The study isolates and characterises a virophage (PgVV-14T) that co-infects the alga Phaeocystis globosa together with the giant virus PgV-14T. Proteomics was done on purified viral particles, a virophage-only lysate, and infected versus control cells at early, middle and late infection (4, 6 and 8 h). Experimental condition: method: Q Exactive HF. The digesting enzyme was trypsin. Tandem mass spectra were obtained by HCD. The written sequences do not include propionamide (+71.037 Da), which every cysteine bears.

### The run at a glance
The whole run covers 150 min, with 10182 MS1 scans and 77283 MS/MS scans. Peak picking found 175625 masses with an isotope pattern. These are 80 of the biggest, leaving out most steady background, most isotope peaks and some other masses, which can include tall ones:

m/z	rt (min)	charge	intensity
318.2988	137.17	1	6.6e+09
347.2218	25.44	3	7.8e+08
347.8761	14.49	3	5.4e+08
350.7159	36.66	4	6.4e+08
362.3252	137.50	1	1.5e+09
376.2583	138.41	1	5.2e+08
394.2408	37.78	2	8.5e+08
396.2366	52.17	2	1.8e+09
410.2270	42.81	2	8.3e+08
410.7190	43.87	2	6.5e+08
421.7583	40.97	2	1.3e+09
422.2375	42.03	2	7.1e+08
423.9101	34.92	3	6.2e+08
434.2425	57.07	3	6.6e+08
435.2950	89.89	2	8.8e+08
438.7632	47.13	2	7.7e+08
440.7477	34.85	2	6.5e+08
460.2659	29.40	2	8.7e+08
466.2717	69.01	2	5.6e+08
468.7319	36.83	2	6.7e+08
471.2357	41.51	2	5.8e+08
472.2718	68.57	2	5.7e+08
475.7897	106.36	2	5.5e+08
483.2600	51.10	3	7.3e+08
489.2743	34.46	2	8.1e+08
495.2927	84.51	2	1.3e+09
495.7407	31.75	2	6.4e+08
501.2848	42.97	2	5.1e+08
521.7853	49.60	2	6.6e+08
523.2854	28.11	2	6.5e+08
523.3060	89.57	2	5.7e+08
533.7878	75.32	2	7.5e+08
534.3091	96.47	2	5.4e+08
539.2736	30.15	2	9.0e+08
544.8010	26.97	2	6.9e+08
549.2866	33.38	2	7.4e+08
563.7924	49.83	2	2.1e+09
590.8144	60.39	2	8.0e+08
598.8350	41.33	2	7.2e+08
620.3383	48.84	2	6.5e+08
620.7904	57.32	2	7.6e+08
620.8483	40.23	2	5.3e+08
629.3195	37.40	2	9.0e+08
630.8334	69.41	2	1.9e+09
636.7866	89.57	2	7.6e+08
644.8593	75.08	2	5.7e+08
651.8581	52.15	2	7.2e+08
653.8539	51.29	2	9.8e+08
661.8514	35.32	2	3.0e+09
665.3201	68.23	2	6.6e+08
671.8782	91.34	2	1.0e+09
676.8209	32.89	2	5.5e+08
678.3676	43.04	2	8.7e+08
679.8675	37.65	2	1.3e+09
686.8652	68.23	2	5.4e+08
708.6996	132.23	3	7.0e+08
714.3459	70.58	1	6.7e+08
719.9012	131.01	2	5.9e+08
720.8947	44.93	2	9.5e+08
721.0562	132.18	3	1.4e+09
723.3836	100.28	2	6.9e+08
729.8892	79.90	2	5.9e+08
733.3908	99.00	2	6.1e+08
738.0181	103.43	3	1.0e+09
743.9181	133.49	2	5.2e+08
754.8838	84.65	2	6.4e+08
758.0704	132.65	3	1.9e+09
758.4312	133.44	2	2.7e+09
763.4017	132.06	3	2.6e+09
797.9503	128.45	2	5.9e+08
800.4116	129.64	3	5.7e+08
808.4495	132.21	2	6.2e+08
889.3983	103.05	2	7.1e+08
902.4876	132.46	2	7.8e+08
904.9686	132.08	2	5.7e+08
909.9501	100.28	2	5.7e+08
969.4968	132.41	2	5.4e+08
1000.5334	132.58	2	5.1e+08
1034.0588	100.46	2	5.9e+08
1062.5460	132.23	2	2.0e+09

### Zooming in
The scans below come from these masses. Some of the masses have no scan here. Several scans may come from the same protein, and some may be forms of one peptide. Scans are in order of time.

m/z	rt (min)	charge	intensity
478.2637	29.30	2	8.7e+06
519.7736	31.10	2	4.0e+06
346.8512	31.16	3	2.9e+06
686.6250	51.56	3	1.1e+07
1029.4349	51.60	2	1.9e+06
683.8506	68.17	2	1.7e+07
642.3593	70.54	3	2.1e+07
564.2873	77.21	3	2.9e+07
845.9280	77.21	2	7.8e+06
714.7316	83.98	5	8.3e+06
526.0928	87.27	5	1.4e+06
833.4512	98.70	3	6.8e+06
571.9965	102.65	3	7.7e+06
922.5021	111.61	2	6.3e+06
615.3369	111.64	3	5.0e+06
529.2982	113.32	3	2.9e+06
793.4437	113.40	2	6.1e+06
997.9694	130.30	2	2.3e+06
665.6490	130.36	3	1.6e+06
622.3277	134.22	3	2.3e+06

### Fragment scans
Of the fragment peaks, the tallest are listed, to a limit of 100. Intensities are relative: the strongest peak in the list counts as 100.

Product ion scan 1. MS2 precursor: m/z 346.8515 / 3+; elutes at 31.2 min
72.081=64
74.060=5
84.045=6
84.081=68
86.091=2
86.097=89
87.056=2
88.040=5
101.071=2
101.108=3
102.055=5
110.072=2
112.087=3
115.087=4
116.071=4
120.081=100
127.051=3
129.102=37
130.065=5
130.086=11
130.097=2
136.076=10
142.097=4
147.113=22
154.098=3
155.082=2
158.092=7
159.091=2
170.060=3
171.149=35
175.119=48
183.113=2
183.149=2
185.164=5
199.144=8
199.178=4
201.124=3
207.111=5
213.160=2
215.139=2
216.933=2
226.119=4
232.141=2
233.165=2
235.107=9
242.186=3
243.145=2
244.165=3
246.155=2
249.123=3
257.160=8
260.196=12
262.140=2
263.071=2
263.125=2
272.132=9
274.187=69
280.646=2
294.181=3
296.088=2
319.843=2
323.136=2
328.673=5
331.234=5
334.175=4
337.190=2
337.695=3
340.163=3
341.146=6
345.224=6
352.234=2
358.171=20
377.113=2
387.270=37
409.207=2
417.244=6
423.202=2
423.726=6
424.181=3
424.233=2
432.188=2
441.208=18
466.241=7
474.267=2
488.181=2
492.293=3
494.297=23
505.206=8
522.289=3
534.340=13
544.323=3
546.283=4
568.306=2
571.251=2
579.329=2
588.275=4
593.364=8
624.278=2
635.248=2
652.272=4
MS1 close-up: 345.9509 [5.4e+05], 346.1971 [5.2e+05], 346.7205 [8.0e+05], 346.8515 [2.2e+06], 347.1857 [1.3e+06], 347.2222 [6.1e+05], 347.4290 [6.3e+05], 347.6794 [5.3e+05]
Fragment matches: y1 (175.119), y2 (274.187), y3 (387.270), y4 (534.340), b2 (243.145), b3 (358.171), b4 (505.206), b5 (652.272), y1-17 (158.092), y2-17 (257.160), b2-17 (226.119), b3-18 (340.163), b3-17 (341.146), b4-64 (441.208), b4-17 (488.181), b5-64 (588.275), b5-17 (635.248), a1 (101.108), a5 (624.278), int(LV-28) (185.164), int(LV) (213.160), int(DM(ox)) (263.071), int(NDM(ox)) (377.113), imm. V (72.081), imm. K-17 (84.081), imm. L/I (86.097), imm. N (87.056), imm. D (88.040), imm. R-17 (112.087), imm. F (120.081)
Matches:
1. KNDM(ox)FLVR | 99%

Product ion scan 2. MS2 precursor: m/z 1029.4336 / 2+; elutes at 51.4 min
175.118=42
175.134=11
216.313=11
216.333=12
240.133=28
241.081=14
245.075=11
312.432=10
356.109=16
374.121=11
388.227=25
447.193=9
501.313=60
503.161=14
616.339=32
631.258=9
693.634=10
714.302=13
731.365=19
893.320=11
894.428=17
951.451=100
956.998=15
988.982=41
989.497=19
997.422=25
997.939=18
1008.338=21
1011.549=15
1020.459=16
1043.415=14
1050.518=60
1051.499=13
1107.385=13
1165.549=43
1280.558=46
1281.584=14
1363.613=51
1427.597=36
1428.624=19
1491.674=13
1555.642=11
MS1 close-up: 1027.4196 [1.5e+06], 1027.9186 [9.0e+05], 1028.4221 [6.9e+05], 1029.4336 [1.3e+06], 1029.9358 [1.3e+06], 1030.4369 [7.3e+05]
Fragment matches: y1 (175.118), y4 (388.227), y5 (501.313), y6 (616.339), y7 (731.365), y8 (894.428), y9 (951.451), y10 (1050.518), y11 (1165.549), y12 (1280.558), y13 (1427.597), y13(2+) (714.302), b2 (245.075), b3 (374.121), b4 (503.161), b5 (631.258), b7 (893.320), b8 (1008.338), y13-64 (1363.613), b3-18 (356.109), b9-64 (1043.415)
Matches:
1. EDEEKM(ox)DDVGYDDIGGVR | 99%

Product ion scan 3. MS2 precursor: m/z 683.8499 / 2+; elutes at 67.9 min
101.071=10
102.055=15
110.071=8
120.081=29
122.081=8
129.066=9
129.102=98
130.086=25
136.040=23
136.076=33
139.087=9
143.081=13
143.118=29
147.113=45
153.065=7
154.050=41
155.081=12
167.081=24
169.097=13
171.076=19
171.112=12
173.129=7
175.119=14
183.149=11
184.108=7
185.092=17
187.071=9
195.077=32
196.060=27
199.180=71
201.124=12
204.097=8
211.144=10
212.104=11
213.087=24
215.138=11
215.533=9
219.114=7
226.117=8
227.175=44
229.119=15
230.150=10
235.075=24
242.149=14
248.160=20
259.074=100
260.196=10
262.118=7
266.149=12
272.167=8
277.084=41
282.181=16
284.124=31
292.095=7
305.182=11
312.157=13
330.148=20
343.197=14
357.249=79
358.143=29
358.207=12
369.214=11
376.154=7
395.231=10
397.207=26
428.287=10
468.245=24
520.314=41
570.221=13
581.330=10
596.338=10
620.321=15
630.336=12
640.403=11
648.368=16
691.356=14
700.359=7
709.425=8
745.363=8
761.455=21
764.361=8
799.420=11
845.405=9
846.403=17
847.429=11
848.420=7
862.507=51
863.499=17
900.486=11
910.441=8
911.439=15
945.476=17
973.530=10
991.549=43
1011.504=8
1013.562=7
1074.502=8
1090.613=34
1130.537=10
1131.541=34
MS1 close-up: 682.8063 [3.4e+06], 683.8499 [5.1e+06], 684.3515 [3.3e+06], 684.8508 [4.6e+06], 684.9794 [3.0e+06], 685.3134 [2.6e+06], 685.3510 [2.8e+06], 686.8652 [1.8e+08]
Fragment matches: y1 (147.113), y2 (260.196), y3 (357.249), y4 (520.314), y5 (648.368), y6 (761.455), y7 (862.507), y8 (991.549), y9 (1090.613), b2 (277.084), b3 (376.154), y1-18 (129.102), y1-17 (130.086), y8-18 (973.530), b2-64 (213.087), b2-18 (259.074), b3-64 (312.157), b3-18 (358.143), a1 (102.055), int(TLQ) (343.197), imm. Q (101.071), imm. Y (136.076)
Matches:
1. EM(ox)VETLQYPLK | 99%

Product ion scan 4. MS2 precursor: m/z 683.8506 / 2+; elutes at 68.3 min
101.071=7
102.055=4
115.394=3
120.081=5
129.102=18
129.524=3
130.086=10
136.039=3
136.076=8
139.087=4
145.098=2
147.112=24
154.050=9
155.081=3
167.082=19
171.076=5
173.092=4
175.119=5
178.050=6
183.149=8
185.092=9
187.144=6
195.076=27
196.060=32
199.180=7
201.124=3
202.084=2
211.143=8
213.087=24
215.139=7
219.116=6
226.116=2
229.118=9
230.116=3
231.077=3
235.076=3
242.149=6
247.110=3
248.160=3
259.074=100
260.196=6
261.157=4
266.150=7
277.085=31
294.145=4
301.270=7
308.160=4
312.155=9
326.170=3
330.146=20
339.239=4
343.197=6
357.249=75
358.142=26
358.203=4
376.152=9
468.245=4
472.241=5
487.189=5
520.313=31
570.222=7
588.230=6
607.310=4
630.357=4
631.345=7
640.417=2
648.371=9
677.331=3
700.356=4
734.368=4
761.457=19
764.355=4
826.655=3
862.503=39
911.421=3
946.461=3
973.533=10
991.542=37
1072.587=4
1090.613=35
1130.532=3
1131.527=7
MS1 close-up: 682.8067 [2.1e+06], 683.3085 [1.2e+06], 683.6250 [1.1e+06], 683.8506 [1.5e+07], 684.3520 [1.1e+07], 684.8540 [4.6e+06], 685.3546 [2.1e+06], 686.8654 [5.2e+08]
The same precursor as scan 3 and at about the same time. Shared peaks include that scan's y2, y3, y4, y5, y6, y7, y8 and y9.
Fragment matches: y1 (147.112), y2 (260.196), y3 (357.249), y4 (520.313), y5 (648.371), y6 (761.457), y7 (862.503), y8 (991.542), y9 (1090.613), b2 (277.085), b3 (376.152), y1-18 (129.102), y1-17 (130.086), y3-18 (339.239), y5-17 (631.345), y8-18 (973.533), b2-64 (213.087), b2-18 (259.074), b3-64 (312.155), b3-18 (358.142), b4-18 (487.189), b5-18 (588.230), a1 (102.055), int(PL-28) (183.149), int(TL-28) (187.144), int(VE-28) (201.124), int(PL) (211.143), int(TL) (215.139), int(M(ox)V-28) (219.116), int(VE) (229.118), int(LQ) (242.149), int(M(ox)V) (247.110), int(TLQ) (343.197), int(ETLQ) (472.241), imm. Q (101.071), imm. Y (136.076)
Matches:
1. EM(ox)VETLQYPLK | 99%

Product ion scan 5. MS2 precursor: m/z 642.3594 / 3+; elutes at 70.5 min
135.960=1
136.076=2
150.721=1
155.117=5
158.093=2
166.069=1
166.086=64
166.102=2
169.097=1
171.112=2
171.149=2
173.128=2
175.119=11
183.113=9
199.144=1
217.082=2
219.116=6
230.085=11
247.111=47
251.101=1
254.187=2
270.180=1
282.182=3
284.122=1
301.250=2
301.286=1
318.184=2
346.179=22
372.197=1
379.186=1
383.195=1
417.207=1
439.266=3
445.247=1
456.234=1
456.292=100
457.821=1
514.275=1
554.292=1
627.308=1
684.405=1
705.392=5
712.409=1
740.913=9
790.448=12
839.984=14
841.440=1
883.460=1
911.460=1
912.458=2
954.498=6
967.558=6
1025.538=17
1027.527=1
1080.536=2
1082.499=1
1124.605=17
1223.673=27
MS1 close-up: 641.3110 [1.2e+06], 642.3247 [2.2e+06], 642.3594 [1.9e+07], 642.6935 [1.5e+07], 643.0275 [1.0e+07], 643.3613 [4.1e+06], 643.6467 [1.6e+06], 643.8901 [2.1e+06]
Fragment matches: y1 (175.119), y4 (456.292), y6 (684.405), y9 (967.558), y13(2+) (705.392), y14(2+) (740.913), y15(2+) (790.448), y16(2+) (839.984), b2 (247.111), b3 (346.179), b4 (445.247), y1-17 (158.093), y4-17 (439.266), y5-17 (554.292), b2-64 (183.113), b3-64 (282.182), a2 (219.116), a3 (318.184), int(PA) (169.097), int(VA) (171.112), int(VV-28) (171.149), int(VV) (199.144), int(VVA) (270.180), int(DPA) (284.122), int(TNR) (372.197)
Matches:
1. VM(ox)VVAATNRPSVIDPALR | 90%

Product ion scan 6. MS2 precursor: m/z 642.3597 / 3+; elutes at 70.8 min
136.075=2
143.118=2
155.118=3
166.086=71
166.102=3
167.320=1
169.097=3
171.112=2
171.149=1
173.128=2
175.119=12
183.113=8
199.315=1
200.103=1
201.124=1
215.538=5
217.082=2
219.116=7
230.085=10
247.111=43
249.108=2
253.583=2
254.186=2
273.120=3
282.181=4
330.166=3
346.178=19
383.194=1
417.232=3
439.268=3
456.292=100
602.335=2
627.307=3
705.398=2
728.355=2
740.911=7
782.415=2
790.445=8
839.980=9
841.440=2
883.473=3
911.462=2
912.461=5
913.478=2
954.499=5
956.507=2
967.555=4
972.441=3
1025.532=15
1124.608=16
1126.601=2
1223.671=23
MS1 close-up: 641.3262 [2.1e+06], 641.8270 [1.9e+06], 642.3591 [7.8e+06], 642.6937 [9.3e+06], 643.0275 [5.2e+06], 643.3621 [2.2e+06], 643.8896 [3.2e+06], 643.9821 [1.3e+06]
The same precursor as scan 5 and at about the same time. Shared peaks include that scan's b3, y1, y4, y9, y13(2+), y14(2+), y15(2+) and y16(2+).
Fragment matches: y1 (175.119), y4 (456.292), y9 (967.555), y13(2+) (705.398), y14(2+) (740.911), y15(2+) (790.445), y16(2+) (839.980), b2 (247.111), b3 (346.178), y4-17 (439.268), b2-64 (183.113), b3-64 (282.181), a2 (219.116), int(VA-28) (143.118), int(PA) (169.097), int(VA) (171.112)
Matches:
1. VM(ox)VVAATNRPSVIDPALR | 90%

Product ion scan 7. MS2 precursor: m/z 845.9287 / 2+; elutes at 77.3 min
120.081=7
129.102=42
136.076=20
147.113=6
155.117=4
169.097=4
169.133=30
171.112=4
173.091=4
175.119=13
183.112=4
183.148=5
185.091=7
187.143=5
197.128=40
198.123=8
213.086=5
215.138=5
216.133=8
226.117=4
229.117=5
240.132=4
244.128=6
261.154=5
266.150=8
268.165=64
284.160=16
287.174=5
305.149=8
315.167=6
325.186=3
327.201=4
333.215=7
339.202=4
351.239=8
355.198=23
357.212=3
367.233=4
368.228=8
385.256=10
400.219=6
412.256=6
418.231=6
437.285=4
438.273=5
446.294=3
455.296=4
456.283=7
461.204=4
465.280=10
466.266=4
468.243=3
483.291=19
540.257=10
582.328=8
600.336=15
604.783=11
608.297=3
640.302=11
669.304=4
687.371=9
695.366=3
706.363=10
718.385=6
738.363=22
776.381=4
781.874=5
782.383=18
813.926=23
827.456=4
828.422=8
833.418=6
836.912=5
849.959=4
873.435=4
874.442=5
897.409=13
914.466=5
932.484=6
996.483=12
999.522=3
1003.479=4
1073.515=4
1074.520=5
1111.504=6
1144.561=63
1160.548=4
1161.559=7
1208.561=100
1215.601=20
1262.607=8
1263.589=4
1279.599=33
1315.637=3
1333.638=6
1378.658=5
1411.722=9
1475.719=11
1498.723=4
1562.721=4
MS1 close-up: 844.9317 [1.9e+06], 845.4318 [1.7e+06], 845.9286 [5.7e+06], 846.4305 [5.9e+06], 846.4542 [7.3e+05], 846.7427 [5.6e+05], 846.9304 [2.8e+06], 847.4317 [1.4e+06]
Fragment matches: y1 (175.119), y4 (540.257), y5 (669.304), y6 (782.383), y7 (897.409), y8 (996.483), y9 (1111.504), y10 (1208.561), y10(2+) (604.783), y11 (1279.599), y11(2+) (640.302), y12 (1378.658), y13 (1475.719), y13(2+) (738.363), y14(2+) (781.874), b2 (216.133), b4 (412.256), b5 (483.291), b7 (695.366), y6-64 (718.385), y7-64 (833.418), y8-64 (932.484), y10-64 (1144.561), y11-64 (1215.601), y13-64 (1411.722), y13-64(2+) (706.363), b2-18 (198.123), b5-18 (465.280), b5-17 (466.266), b14-18 (1498.723), a5 (455.296), p-64(2+) (813.926), p-18(2+) (836.912), int(SPV-18) (266.150), int(PVA) (268.165), int(SPV) (284.160), int(SPVA) (355.198), imm. F (120.081)
Matches:
1. KSPVAPDVDLEFM(ox)AR | 99%

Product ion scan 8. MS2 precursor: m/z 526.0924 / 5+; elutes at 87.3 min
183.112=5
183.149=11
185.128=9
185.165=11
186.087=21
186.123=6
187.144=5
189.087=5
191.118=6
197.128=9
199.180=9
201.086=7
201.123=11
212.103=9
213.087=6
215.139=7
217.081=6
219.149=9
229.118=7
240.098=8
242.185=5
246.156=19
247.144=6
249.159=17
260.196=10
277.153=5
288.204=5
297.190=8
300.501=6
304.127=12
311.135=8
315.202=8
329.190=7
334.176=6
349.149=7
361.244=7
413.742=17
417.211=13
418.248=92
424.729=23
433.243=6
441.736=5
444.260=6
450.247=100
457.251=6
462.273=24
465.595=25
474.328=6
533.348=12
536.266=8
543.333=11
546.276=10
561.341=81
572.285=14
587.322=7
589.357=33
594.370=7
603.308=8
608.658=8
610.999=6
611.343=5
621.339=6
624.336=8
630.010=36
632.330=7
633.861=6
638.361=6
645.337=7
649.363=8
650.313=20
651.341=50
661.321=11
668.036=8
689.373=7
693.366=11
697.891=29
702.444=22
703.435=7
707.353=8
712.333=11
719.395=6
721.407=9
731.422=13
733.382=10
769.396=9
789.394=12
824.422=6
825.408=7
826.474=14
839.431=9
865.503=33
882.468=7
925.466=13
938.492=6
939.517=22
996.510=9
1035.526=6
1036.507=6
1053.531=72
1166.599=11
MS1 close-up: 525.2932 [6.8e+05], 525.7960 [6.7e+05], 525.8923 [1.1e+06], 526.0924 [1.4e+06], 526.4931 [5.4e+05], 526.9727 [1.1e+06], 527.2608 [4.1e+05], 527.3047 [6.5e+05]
Fragment matches: y3 (329.190), y5 (632.330), y8(2+) (450.247), y8(3+) (300.501), y16(3+) (608.658), y18(3+) (651.341), b3 (315.202), b4 (462.273), b5 (561.341), y8-17 (882.468), y8-64(2+) (418.248), y8-17(2+) (441.736), y9-18 (996.510), b3-18 (297.190), b4-18 (444.260), b5-18 (543.333), b18-17(2+) (939.517), a5 (533.348), int(SVF) (334.176), int(SVFV) (433.243)
Matches:
1. KSVFVIGATNRPDILDPAVM(ox)RPGR selected as M+1 | 55%
2. KSVFVIGATNRPDILDPAVMRP(ox)GR selected as M+1 | 20%

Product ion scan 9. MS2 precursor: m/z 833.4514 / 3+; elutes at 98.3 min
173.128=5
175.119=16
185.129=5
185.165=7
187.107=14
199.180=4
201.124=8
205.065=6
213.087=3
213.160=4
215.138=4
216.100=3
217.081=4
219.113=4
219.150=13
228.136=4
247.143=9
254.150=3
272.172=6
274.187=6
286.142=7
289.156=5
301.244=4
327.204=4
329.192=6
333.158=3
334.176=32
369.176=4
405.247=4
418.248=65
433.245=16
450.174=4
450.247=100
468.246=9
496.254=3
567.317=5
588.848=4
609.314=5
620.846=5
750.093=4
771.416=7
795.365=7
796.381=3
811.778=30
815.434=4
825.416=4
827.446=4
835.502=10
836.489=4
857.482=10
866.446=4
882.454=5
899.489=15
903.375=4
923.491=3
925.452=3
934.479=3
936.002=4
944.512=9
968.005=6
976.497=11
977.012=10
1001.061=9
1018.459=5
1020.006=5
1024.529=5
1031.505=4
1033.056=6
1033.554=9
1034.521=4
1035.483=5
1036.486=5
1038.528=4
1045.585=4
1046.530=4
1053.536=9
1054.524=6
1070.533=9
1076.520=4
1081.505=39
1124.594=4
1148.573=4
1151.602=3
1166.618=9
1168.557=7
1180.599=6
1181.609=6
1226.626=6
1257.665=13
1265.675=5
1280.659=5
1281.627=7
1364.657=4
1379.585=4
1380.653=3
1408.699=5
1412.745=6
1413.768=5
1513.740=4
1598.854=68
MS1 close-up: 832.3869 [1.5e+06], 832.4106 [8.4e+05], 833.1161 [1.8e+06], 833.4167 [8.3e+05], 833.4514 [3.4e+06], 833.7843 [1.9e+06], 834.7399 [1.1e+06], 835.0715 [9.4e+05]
Fragment matches: y1 (175.119), y3 (329.192), y8 (899.489), y8(2+) (450.247), y11(2+) (620.846), y19(2+) (1033.056), b2 (187.107), b3 (334.176), b4 (433.245), b10 (1045.585), b12 (1257.665), b15 (1598.854), y8-17 (882.454), y8-64(2+) (418.248), y11-64(2+) (588.848), y18-17(2+) (968.005), y19-17(2+) (1024.529), b21-18(2+) (1124.594), a4 (405.247), p-17(3+) (827.446), y19(2+) 13C (1033.554)
Matches:
1. SVFVIGATNRPDILDPAVM(ox)RPGR selected as M+1 | 85%

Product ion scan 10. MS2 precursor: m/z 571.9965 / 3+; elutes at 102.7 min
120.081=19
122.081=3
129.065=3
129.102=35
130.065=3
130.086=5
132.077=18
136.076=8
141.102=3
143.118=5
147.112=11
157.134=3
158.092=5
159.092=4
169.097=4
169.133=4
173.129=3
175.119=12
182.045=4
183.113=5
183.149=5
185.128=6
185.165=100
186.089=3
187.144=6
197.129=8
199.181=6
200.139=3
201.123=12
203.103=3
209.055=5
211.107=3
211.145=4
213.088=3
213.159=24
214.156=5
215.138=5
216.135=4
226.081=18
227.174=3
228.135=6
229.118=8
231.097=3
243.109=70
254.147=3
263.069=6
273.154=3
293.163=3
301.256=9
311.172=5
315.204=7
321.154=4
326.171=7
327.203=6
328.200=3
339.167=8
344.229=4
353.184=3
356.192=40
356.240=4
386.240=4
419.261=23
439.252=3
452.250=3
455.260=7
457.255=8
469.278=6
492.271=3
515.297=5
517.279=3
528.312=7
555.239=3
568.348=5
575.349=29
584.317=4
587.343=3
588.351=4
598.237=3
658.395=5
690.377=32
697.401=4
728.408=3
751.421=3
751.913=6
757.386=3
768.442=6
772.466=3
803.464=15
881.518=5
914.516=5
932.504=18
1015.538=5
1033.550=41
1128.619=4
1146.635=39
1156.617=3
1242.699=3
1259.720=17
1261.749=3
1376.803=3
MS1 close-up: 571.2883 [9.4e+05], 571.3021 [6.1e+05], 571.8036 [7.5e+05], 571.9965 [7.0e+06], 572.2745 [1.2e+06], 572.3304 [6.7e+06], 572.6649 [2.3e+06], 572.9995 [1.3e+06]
Fragment matches: y1 (147.112), y4 (419.261), y6 (575.349), y7 (690.377), y8 (803.464), y9 (932.504), y10 (1033.550), y10(2+) (517.279), y11 (1146.635), y12 (1259.720), y14(2+) (751.421), b2 (213.159), b3 (327.203), b4 (455.260), b5 (568.348), y1-18 (129.102), y1-17 (130.086), y3-18 (344.229), y10-18 (1015.538), y11-18 (1128.619), y12-17 (1242.699), a2 (185.165), int(LT-28) (187.144), int(LT-18) (197.129), int(IL-28) (199.181), int(ID-28) (201.123), int(TE-28) (203.103), int(TE-18) (213.088), int(LT) (215.138), int(SK) (216.135), int(IL) (227.174), int(ID) (229.118), int(TE) (231.097), int(NQ) (243.109), int(GSK) (273.154), int(NQI) (356.192), int(NQIL) (469.278)
Matches:
1. IVNQILTEIDGVGSKK | 99%

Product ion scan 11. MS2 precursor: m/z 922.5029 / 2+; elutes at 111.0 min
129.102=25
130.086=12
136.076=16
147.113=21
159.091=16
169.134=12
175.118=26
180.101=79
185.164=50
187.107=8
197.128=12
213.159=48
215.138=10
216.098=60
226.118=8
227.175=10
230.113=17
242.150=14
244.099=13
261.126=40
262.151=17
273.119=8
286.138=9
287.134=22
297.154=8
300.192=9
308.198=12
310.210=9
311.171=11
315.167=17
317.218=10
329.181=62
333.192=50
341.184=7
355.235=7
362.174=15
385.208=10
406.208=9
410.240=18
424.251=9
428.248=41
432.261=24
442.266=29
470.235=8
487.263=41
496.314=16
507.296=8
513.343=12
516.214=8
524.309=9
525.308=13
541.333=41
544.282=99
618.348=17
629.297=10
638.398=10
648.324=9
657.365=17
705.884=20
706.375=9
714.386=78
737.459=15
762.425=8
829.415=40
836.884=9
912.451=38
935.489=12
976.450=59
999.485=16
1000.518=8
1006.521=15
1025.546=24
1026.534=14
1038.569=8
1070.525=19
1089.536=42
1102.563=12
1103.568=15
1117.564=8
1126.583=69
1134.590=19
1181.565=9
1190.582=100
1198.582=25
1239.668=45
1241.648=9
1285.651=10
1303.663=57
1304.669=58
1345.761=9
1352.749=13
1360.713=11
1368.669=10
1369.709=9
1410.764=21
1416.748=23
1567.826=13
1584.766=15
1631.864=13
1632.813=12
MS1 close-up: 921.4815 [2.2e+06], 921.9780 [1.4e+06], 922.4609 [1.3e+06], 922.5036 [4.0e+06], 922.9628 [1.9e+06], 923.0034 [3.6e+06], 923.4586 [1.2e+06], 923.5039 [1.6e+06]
Fragment matches: y1 (175.118), y2 (262.151), y4 (487.263), y5 (544.282), y6 (657.365), y7 (714.386), y8 (829.415), y9 (976.450), y10 (1089.536), y11 (1190.582), y12 (1303.663), y13 (1416.748), b2 (213.159), b3 (300.192), b4 (428.248), b5 (541.333), y4-17 (470.235), y8-18(2+) (406.208), y9-64 (912.451), y11-64 (1126.583), y12-64 (1239.668), y12-18 (1285.651), y13-64 (1352.749), b4-18 (410.240), b5-17 (524.309), b7-18 (737.459), a2 (185.164), int(DGL) (286.138), int(VSQ-18) (297.154), int(SQL-18) (311.171), int(VSQ) (315.167), int(SQL) (329.181), int(QLL) (355.235), int(TLM(ox)) (362.174), int(SQLL) (442.266), y12 13C (1304.669)
Matches:
1. IVSQLLTLM(ox)DGLGPQSR | 99%

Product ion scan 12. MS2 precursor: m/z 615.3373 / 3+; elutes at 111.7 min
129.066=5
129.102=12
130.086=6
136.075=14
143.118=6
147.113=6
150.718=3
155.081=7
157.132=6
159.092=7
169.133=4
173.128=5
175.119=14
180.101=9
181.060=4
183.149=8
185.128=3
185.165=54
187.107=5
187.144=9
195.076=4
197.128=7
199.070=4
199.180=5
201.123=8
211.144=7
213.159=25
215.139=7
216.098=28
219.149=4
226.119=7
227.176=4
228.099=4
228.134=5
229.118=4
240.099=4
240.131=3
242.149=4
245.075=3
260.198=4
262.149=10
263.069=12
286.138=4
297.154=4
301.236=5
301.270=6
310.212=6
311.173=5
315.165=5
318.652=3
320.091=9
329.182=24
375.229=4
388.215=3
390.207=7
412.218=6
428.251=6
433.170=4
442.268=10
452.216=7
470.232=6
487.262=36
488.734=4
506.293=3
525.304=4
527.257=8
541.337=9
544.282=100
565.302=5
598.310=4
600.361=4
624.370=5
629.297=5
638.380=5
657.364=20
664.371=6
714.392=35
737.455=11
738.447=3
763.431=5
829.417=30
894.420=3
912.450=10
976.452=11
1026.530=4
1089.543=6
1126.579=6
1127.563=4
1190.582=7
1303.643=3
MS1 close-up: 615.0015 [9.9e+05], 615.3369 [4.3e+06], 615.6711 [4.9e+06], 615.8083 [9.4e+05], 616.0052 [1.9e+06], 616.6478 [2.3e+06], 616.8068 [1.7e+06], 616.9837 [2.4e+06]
The same neutral mass as scan 11, at another charge. Shared peaks include that scan's y5, y6, y7, y8, y9, y10, y11 and y12.
Fragment matches: y1 (175.119), y2 (262.149), y3 (390.207), y4 (487.262), y5 (544.282), y6 (657.364), y6(2+) (329.182), y7 (714.392), y8 (829.417), y9 (976.452), y9(2+) (488.734), y10 (1089.543), y11 (1190.582), y12 (1303.643), b2 (213.159), b4 (428.251), b5 (541.337), y4-17 (470.232), y5-17 (527.257), y9-64 (912.450), y11-64 (1126.579), b7-18 (737.455), b7-17 (738.447), a2 (185.165), int(GP) (155.081), int(VS) (187.107), int(LT-28) (187.144), int(LT-18) (197.128), int(LL-28) (199.180), int(LT) (215.139), int(SQ) (216.098), int(PQ) (226.119), int(LL) (227.176), int(GLG) (228.134), int(QL) (242.149), int(M(ox)D) (263.069), int(DGL) (286.138), int(VSQ-18) (297.154), int(VSQ) (315.165), int(M(ox)DG) (320.091), int(SQLL) (442.268)
Matches:
1. IVSQLLTLM(ox)DGLGPQSR | 99%

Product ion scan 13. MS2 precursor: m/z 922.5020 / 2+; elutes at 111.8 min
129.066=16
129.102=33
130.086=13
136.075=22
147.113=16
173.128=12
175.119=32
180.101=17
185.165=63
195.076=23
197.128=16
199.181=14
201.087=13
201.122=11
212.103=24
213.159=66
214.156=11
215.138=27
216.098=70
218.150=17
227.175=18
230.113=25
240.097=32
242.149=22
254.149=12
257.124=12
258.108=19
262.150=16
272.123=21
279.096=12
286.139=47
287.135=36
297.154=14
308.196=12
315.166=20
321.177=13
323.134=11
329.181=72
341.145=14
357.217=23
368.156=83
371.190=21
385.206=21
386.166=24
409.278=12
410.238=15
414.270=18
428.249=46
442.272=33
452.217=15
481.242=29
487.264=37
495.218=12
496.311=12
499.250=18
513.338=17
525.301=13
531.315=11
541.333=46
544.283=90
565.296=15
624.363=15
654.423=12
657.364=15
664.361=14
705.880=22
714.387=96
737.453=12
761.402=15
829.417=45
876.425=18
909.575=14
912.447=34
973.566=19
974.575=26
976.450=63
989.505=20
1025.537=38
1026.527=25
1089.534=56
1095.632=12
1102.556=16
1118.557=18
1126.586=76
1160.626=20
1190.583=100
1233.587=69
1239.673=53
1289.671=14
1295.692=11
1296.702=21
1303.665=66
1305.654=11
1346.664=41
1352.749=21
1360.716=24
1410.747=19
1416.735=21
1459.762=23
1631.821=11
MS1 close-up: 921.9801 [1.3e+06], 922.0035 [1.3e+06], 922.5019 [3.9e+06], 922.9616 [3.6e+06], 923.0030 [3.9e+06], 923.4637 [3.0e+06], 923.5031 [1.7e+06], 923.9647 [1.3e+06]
Same neutral mass as scan 12, in a different charge state and at about the same time. Shared peaks include that scan's y5, y6, y7, y8, y9, y10, y11 and y12.
Fragment matches: y1 (175.119), y2 (262.150), y4 (487.264), y5 (544.283), y6 (657.364), y7 (714.387), y8 (829.417), y9 (976.450), y10 (1089.534), y11 (1190.583), y12 (1303.665), y13 (1416.735), y15 (1631.821), b2 (213.159), b4 (428.249), b5 (541.333), b6 (654.423), y9-64 (912.447), y10-64 (1025.537), y11-64 (1126.586), y12-64 (1239.673), y13-64 (1352.749), b4-18 (410.238), b7-18 (737.453), a2 (185.165), a5 (513.338), int(DGL) (286.139), int(VSQ-18) (297.154), int(VSQ) (315.166), int(SQL) (329.181)
Matches:
1. IVSQLLTLM(ox)DGLGPQSR | 99%

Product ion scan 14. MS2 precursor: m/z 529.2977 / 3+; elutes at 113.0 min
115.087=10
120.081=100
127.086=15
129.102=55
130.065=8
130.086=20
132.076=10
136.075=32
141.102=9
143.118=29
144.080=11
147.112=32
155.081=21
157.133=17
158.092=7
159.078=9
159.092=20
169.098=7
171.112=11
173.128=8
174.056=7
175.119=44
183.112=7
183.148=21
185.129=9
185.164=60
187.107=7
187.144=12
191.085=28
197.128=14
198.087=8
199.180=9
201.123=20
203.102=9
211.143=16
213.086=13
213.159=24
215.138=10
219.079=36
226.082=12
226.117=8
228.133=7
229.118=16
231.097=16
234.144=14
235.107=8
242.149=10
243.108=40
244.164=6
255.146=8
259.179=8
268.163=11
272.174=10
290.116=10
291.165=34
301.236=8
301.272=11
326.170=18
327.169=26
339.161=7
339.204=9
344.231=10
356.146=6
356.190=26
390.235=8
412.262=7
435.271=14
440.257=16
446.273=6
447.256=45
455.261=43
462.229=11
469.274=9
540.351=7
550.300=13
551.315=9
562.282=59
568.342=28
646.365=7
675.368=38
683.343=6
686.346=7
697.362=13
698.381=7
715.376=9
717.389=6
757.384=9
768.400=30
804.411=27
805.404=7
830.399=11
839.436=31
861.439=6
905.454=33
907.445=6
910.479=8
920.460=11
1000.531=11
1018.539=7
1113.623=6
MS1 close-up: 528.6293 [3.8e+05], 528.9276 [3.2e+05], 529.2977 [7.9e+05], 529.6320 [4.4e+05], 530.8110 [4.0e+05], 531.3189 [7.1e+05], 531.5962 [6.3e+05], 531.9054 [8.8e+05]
Compared with scan 10, this peptide measures about 128.10 Da lighter. Recurring here: scan 10's b2, b4, b5 and y1. Moved by the same mass: scan 10's y4 to 291.165 (y3 here), y6 to 447.256 (y5 here), y7 to 562.282 (y6 here), y8 to 675.368 (y7 here), y9 to 804.411 (y8 here).
Fragment matches: y1 (147.112), y2 (234.144), y3 (291.165), y4 (390.235), y5 (447.256), y6 (562.282), y7 (675.368), y8 (804.411), y9 (905.454), y10 (1018.539), b2 (213.159), b4 (455.261), b5 (568.342), y1-18 (129.102), y1-17 (130.086), y4-17(2+) (187.107), y10-18 (1000.531), y11-18 (1113.623), b5-17 (551.315), a2 (185.164), a5 (540.351), int(NQI) (356.190), int(NQIL) (469.274)
Matches:
1. IVNQILTEIDGVGSK | 99%

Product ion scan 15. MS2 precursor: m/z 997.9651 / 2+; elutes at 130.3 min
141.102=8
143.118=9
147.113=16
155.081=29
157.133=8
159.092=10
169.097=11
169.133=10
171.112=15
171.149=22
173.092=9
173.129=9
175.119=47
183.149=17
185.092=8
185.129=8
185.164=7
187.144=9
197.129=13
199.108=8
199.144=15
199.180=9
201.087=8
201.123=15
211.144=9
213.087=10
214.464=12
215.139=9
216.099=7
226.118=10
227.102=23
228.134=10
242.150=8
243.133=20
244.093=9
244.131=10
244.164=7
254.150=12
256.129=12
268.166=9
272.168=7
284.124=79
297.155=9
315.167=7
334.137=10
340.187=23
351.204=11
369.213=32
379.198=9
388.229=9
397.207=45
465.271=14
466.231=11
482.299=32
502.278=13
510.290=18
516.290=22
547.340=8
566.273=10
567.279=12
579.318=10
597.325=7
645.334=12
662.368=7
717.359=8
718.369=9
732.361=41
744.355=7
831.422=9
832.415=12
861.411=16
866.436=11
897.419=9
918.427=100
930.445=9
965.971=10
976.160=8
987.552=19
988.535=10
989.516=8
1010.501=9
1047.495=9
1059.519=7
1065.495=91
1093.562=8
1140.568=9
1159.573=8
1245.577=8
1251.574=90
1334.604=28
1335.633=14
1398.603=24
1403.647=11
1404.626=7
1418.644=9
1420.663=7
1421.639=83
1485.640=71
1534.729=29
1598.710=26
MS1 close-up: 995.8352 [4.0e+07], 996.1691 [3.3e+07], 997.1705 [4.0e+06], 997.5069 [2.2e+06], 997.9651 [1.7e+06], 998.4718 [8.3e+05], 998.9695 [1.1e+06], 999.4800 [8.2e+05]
Fragment matches: y1 (175.119), y3 (388.229), y4 (516.290), y5 (645.334), y6 (732.361), y7 (861.411), y8 (918.427), y9 (1065.495), y10 (1251.574), y11 (1398.603), y12 (1485.640), y13 (1598.710), b2 (155.081), b3 (284.124), b4 (397.207), b5 (510.290), b6 (597.325), b7 (744.355), b8 (930.445), y9-18 (1047.495), y11-64 (1334.604), y12-64 (1421.639), y13-64 (1534.729), b4-18 (379.198), b6-18 (579.318), b8-64 (866.436), b11-18 (1245.577), a3 (256.129), a4 (369.213), a5 (482.299), p-64(2+) (965.971), int(LS-28) (173.129), int(PE-28) (199.108), int(LS) (201.123), int(EL-28) (215.139), int(PE) (227.102), int(EL) (243.133), int(FGE) (334.137), int(PEL) (340.187), imm. W (159.092)
Matches:
1. GPELLSM(ox)WFGESEQNVR | 99%

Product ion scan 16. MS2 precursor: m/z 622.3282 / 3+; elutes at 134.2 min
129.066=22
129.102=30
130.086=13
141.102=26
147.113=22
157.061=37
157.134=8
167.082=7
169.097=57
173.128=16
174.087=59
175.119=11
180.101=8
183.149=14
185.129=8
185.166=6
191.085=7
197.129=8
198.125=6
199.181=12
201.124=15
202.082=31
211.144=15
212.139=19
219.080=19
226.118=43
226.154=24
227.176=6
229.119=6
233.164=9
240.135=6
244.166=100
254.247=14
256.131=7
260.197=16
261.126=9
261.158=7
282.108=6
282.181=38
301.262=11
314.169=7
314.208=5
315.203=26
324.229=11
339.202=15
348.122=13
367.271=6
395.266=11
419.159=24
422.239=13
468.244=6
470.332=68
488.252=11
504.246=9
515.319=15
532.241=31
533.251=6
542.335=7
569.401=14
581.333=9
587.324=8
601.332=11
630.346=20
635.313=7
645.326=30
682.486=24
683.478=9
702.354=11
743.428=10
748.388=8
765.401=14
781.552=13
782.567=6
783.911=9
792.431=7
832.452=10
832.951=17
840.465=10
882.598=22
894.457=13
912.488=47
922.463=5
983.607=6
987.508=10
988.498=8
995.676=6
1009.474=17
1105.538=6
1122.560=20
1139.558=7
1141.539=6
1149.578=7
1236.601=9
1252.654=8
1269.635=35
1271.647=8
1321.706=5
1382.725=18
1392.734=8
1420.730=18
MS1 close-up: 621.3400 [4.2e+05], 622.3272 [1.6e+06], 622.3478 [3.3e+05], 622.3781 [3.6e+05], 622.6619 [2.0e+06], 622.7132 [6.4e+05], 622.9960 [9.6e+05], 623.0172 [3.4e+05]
Fragment matches: y1 (147.113), y2 (244.166), y3 (315.203), y5 (515.319), y6 (630.346), y7 (743.428), y8 (894.457), y9 (1009.474), y11 (1269.635), y11(2+) (635.313), y12 (1382.725), y15(2+) (832.452), b2 (202.082), y1-18 (129.102), y1-17 (130.086), y2-18 (226.154), b3-17 (282.108), a2 (174.087), int(SPA) (256.131), int(PAI) (282.181), int(PAII) (395.266), int(PAIIF) (542.335), y15(2+) 13C (832.951)
Matches:
1. NSPAIIFIDEIDSIAPK plus a sodium ion in place of a proton (+21.982 Da), site not determined | 90%

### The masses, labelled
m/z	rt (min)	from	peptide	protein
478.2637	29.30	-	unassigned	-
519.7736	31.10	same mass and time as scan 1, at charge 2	KNDM(ox)FLVR	Vesicle-fusing ATPase (A0A7S0HIX5)
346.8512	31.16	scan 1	KNDM(ox)FLVR	Vesicle-fusing ATPase (A0A7S0HIX5)
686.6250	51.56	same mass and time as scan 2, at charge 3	EDEEKM(ox)DDVGYDDIGGVR	Vesicle-fusing ATPase (A0A7S0HIX5)
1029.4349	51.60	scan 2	EDEEKM(ox)DDVGYDDIGGVR	Vesicle-fusing ATPase (A0A7S0HIX5)
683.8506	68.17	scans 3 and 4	EM(ox)VETLQYPLK	Vesicle-fusing ATPase (A0A7S0HIX5)
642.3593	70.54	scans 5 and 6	VM(ox)VVAATNRPSVIDPALR	Vesicle-fusing ATPase (A0A7S0HIX5)
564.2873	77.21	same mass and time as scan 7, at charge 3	KSPVAPDVDLEFM(ox)AR	Vesicle-fusing ATPase (A0A7S0HIX5)
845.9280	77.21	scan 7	KSPVAPDVDLEFM(ox)AR	Vesicle-fusing ATPase (A0A7S0HIX5)
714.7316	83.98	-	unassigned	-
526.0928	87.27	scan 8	KSVFVIGATNRPDILDPAVM(ox)RPGR selected as M+1 (uncertain)	Vesicle-fusing ATPase (A0A7S0HIX5), if the peptide is right
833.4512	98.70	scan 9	SVFVIGATNRPDILDPAVM(ox)RPGR selected as M+1	Vesicle-fusing ATPase (A0A7S0HIX5)
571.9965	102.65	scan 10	IVNQILTEIDGVGSKK	Vesicle-fusing ATPase (A0A7S0HIX5)
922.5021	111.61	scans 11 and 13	IVSQLLTLM(ox)DGLGPQSR	Vesicle-fusing ATPase (A0A7S0HIX5)
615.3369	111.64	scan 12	IVSQLLTLM(ox)DGLGPQSR	Vesicle-fusing ATPase (A0A7S0HIX5)
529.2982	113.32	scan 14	IVNQILTEIDGVGSK	Vesicle-fusing ATPase (A0A7S0HIX5)
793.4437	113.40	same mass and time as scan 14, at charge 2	IVNQILTEIDGVGSK	Vesicle-fusing ATPase (A0A7S0HIX5)
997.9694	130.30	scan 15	GPELLSM(ox)WFGESEQNVR	Vesicle-fusing ATPase (A0A7S0HIX5)
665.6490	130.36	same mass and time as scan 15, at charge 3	GPELLSM(ox)WFGESEQNVR	Vesicle-fusing ATPase (A0A7S0HIX5)
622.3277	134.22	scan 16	NSPAIIFIDEIDSIAPK plus a sodium ion in place of a proton (+21.982 Da), site not determined	Vesicle-fusing ATPase (A0A7S0HIX5)

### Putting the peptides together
- Scans 1, 2, 3, 4, 5, 6, 7, 9, 10, 11, 12, 13, 14, 15 and 16: 11 peptides of Vesicle-fusing ATPase (PANT1444_LOCUS8170, A0A7S0HIX5, Phaeocystis antarctica). These scans cover residues 142-149, 186-203, 289-305, 317-351, 481-491, 537-553, 592-630 and 655-669 of its 808 residues. Scan 8 may belong here too.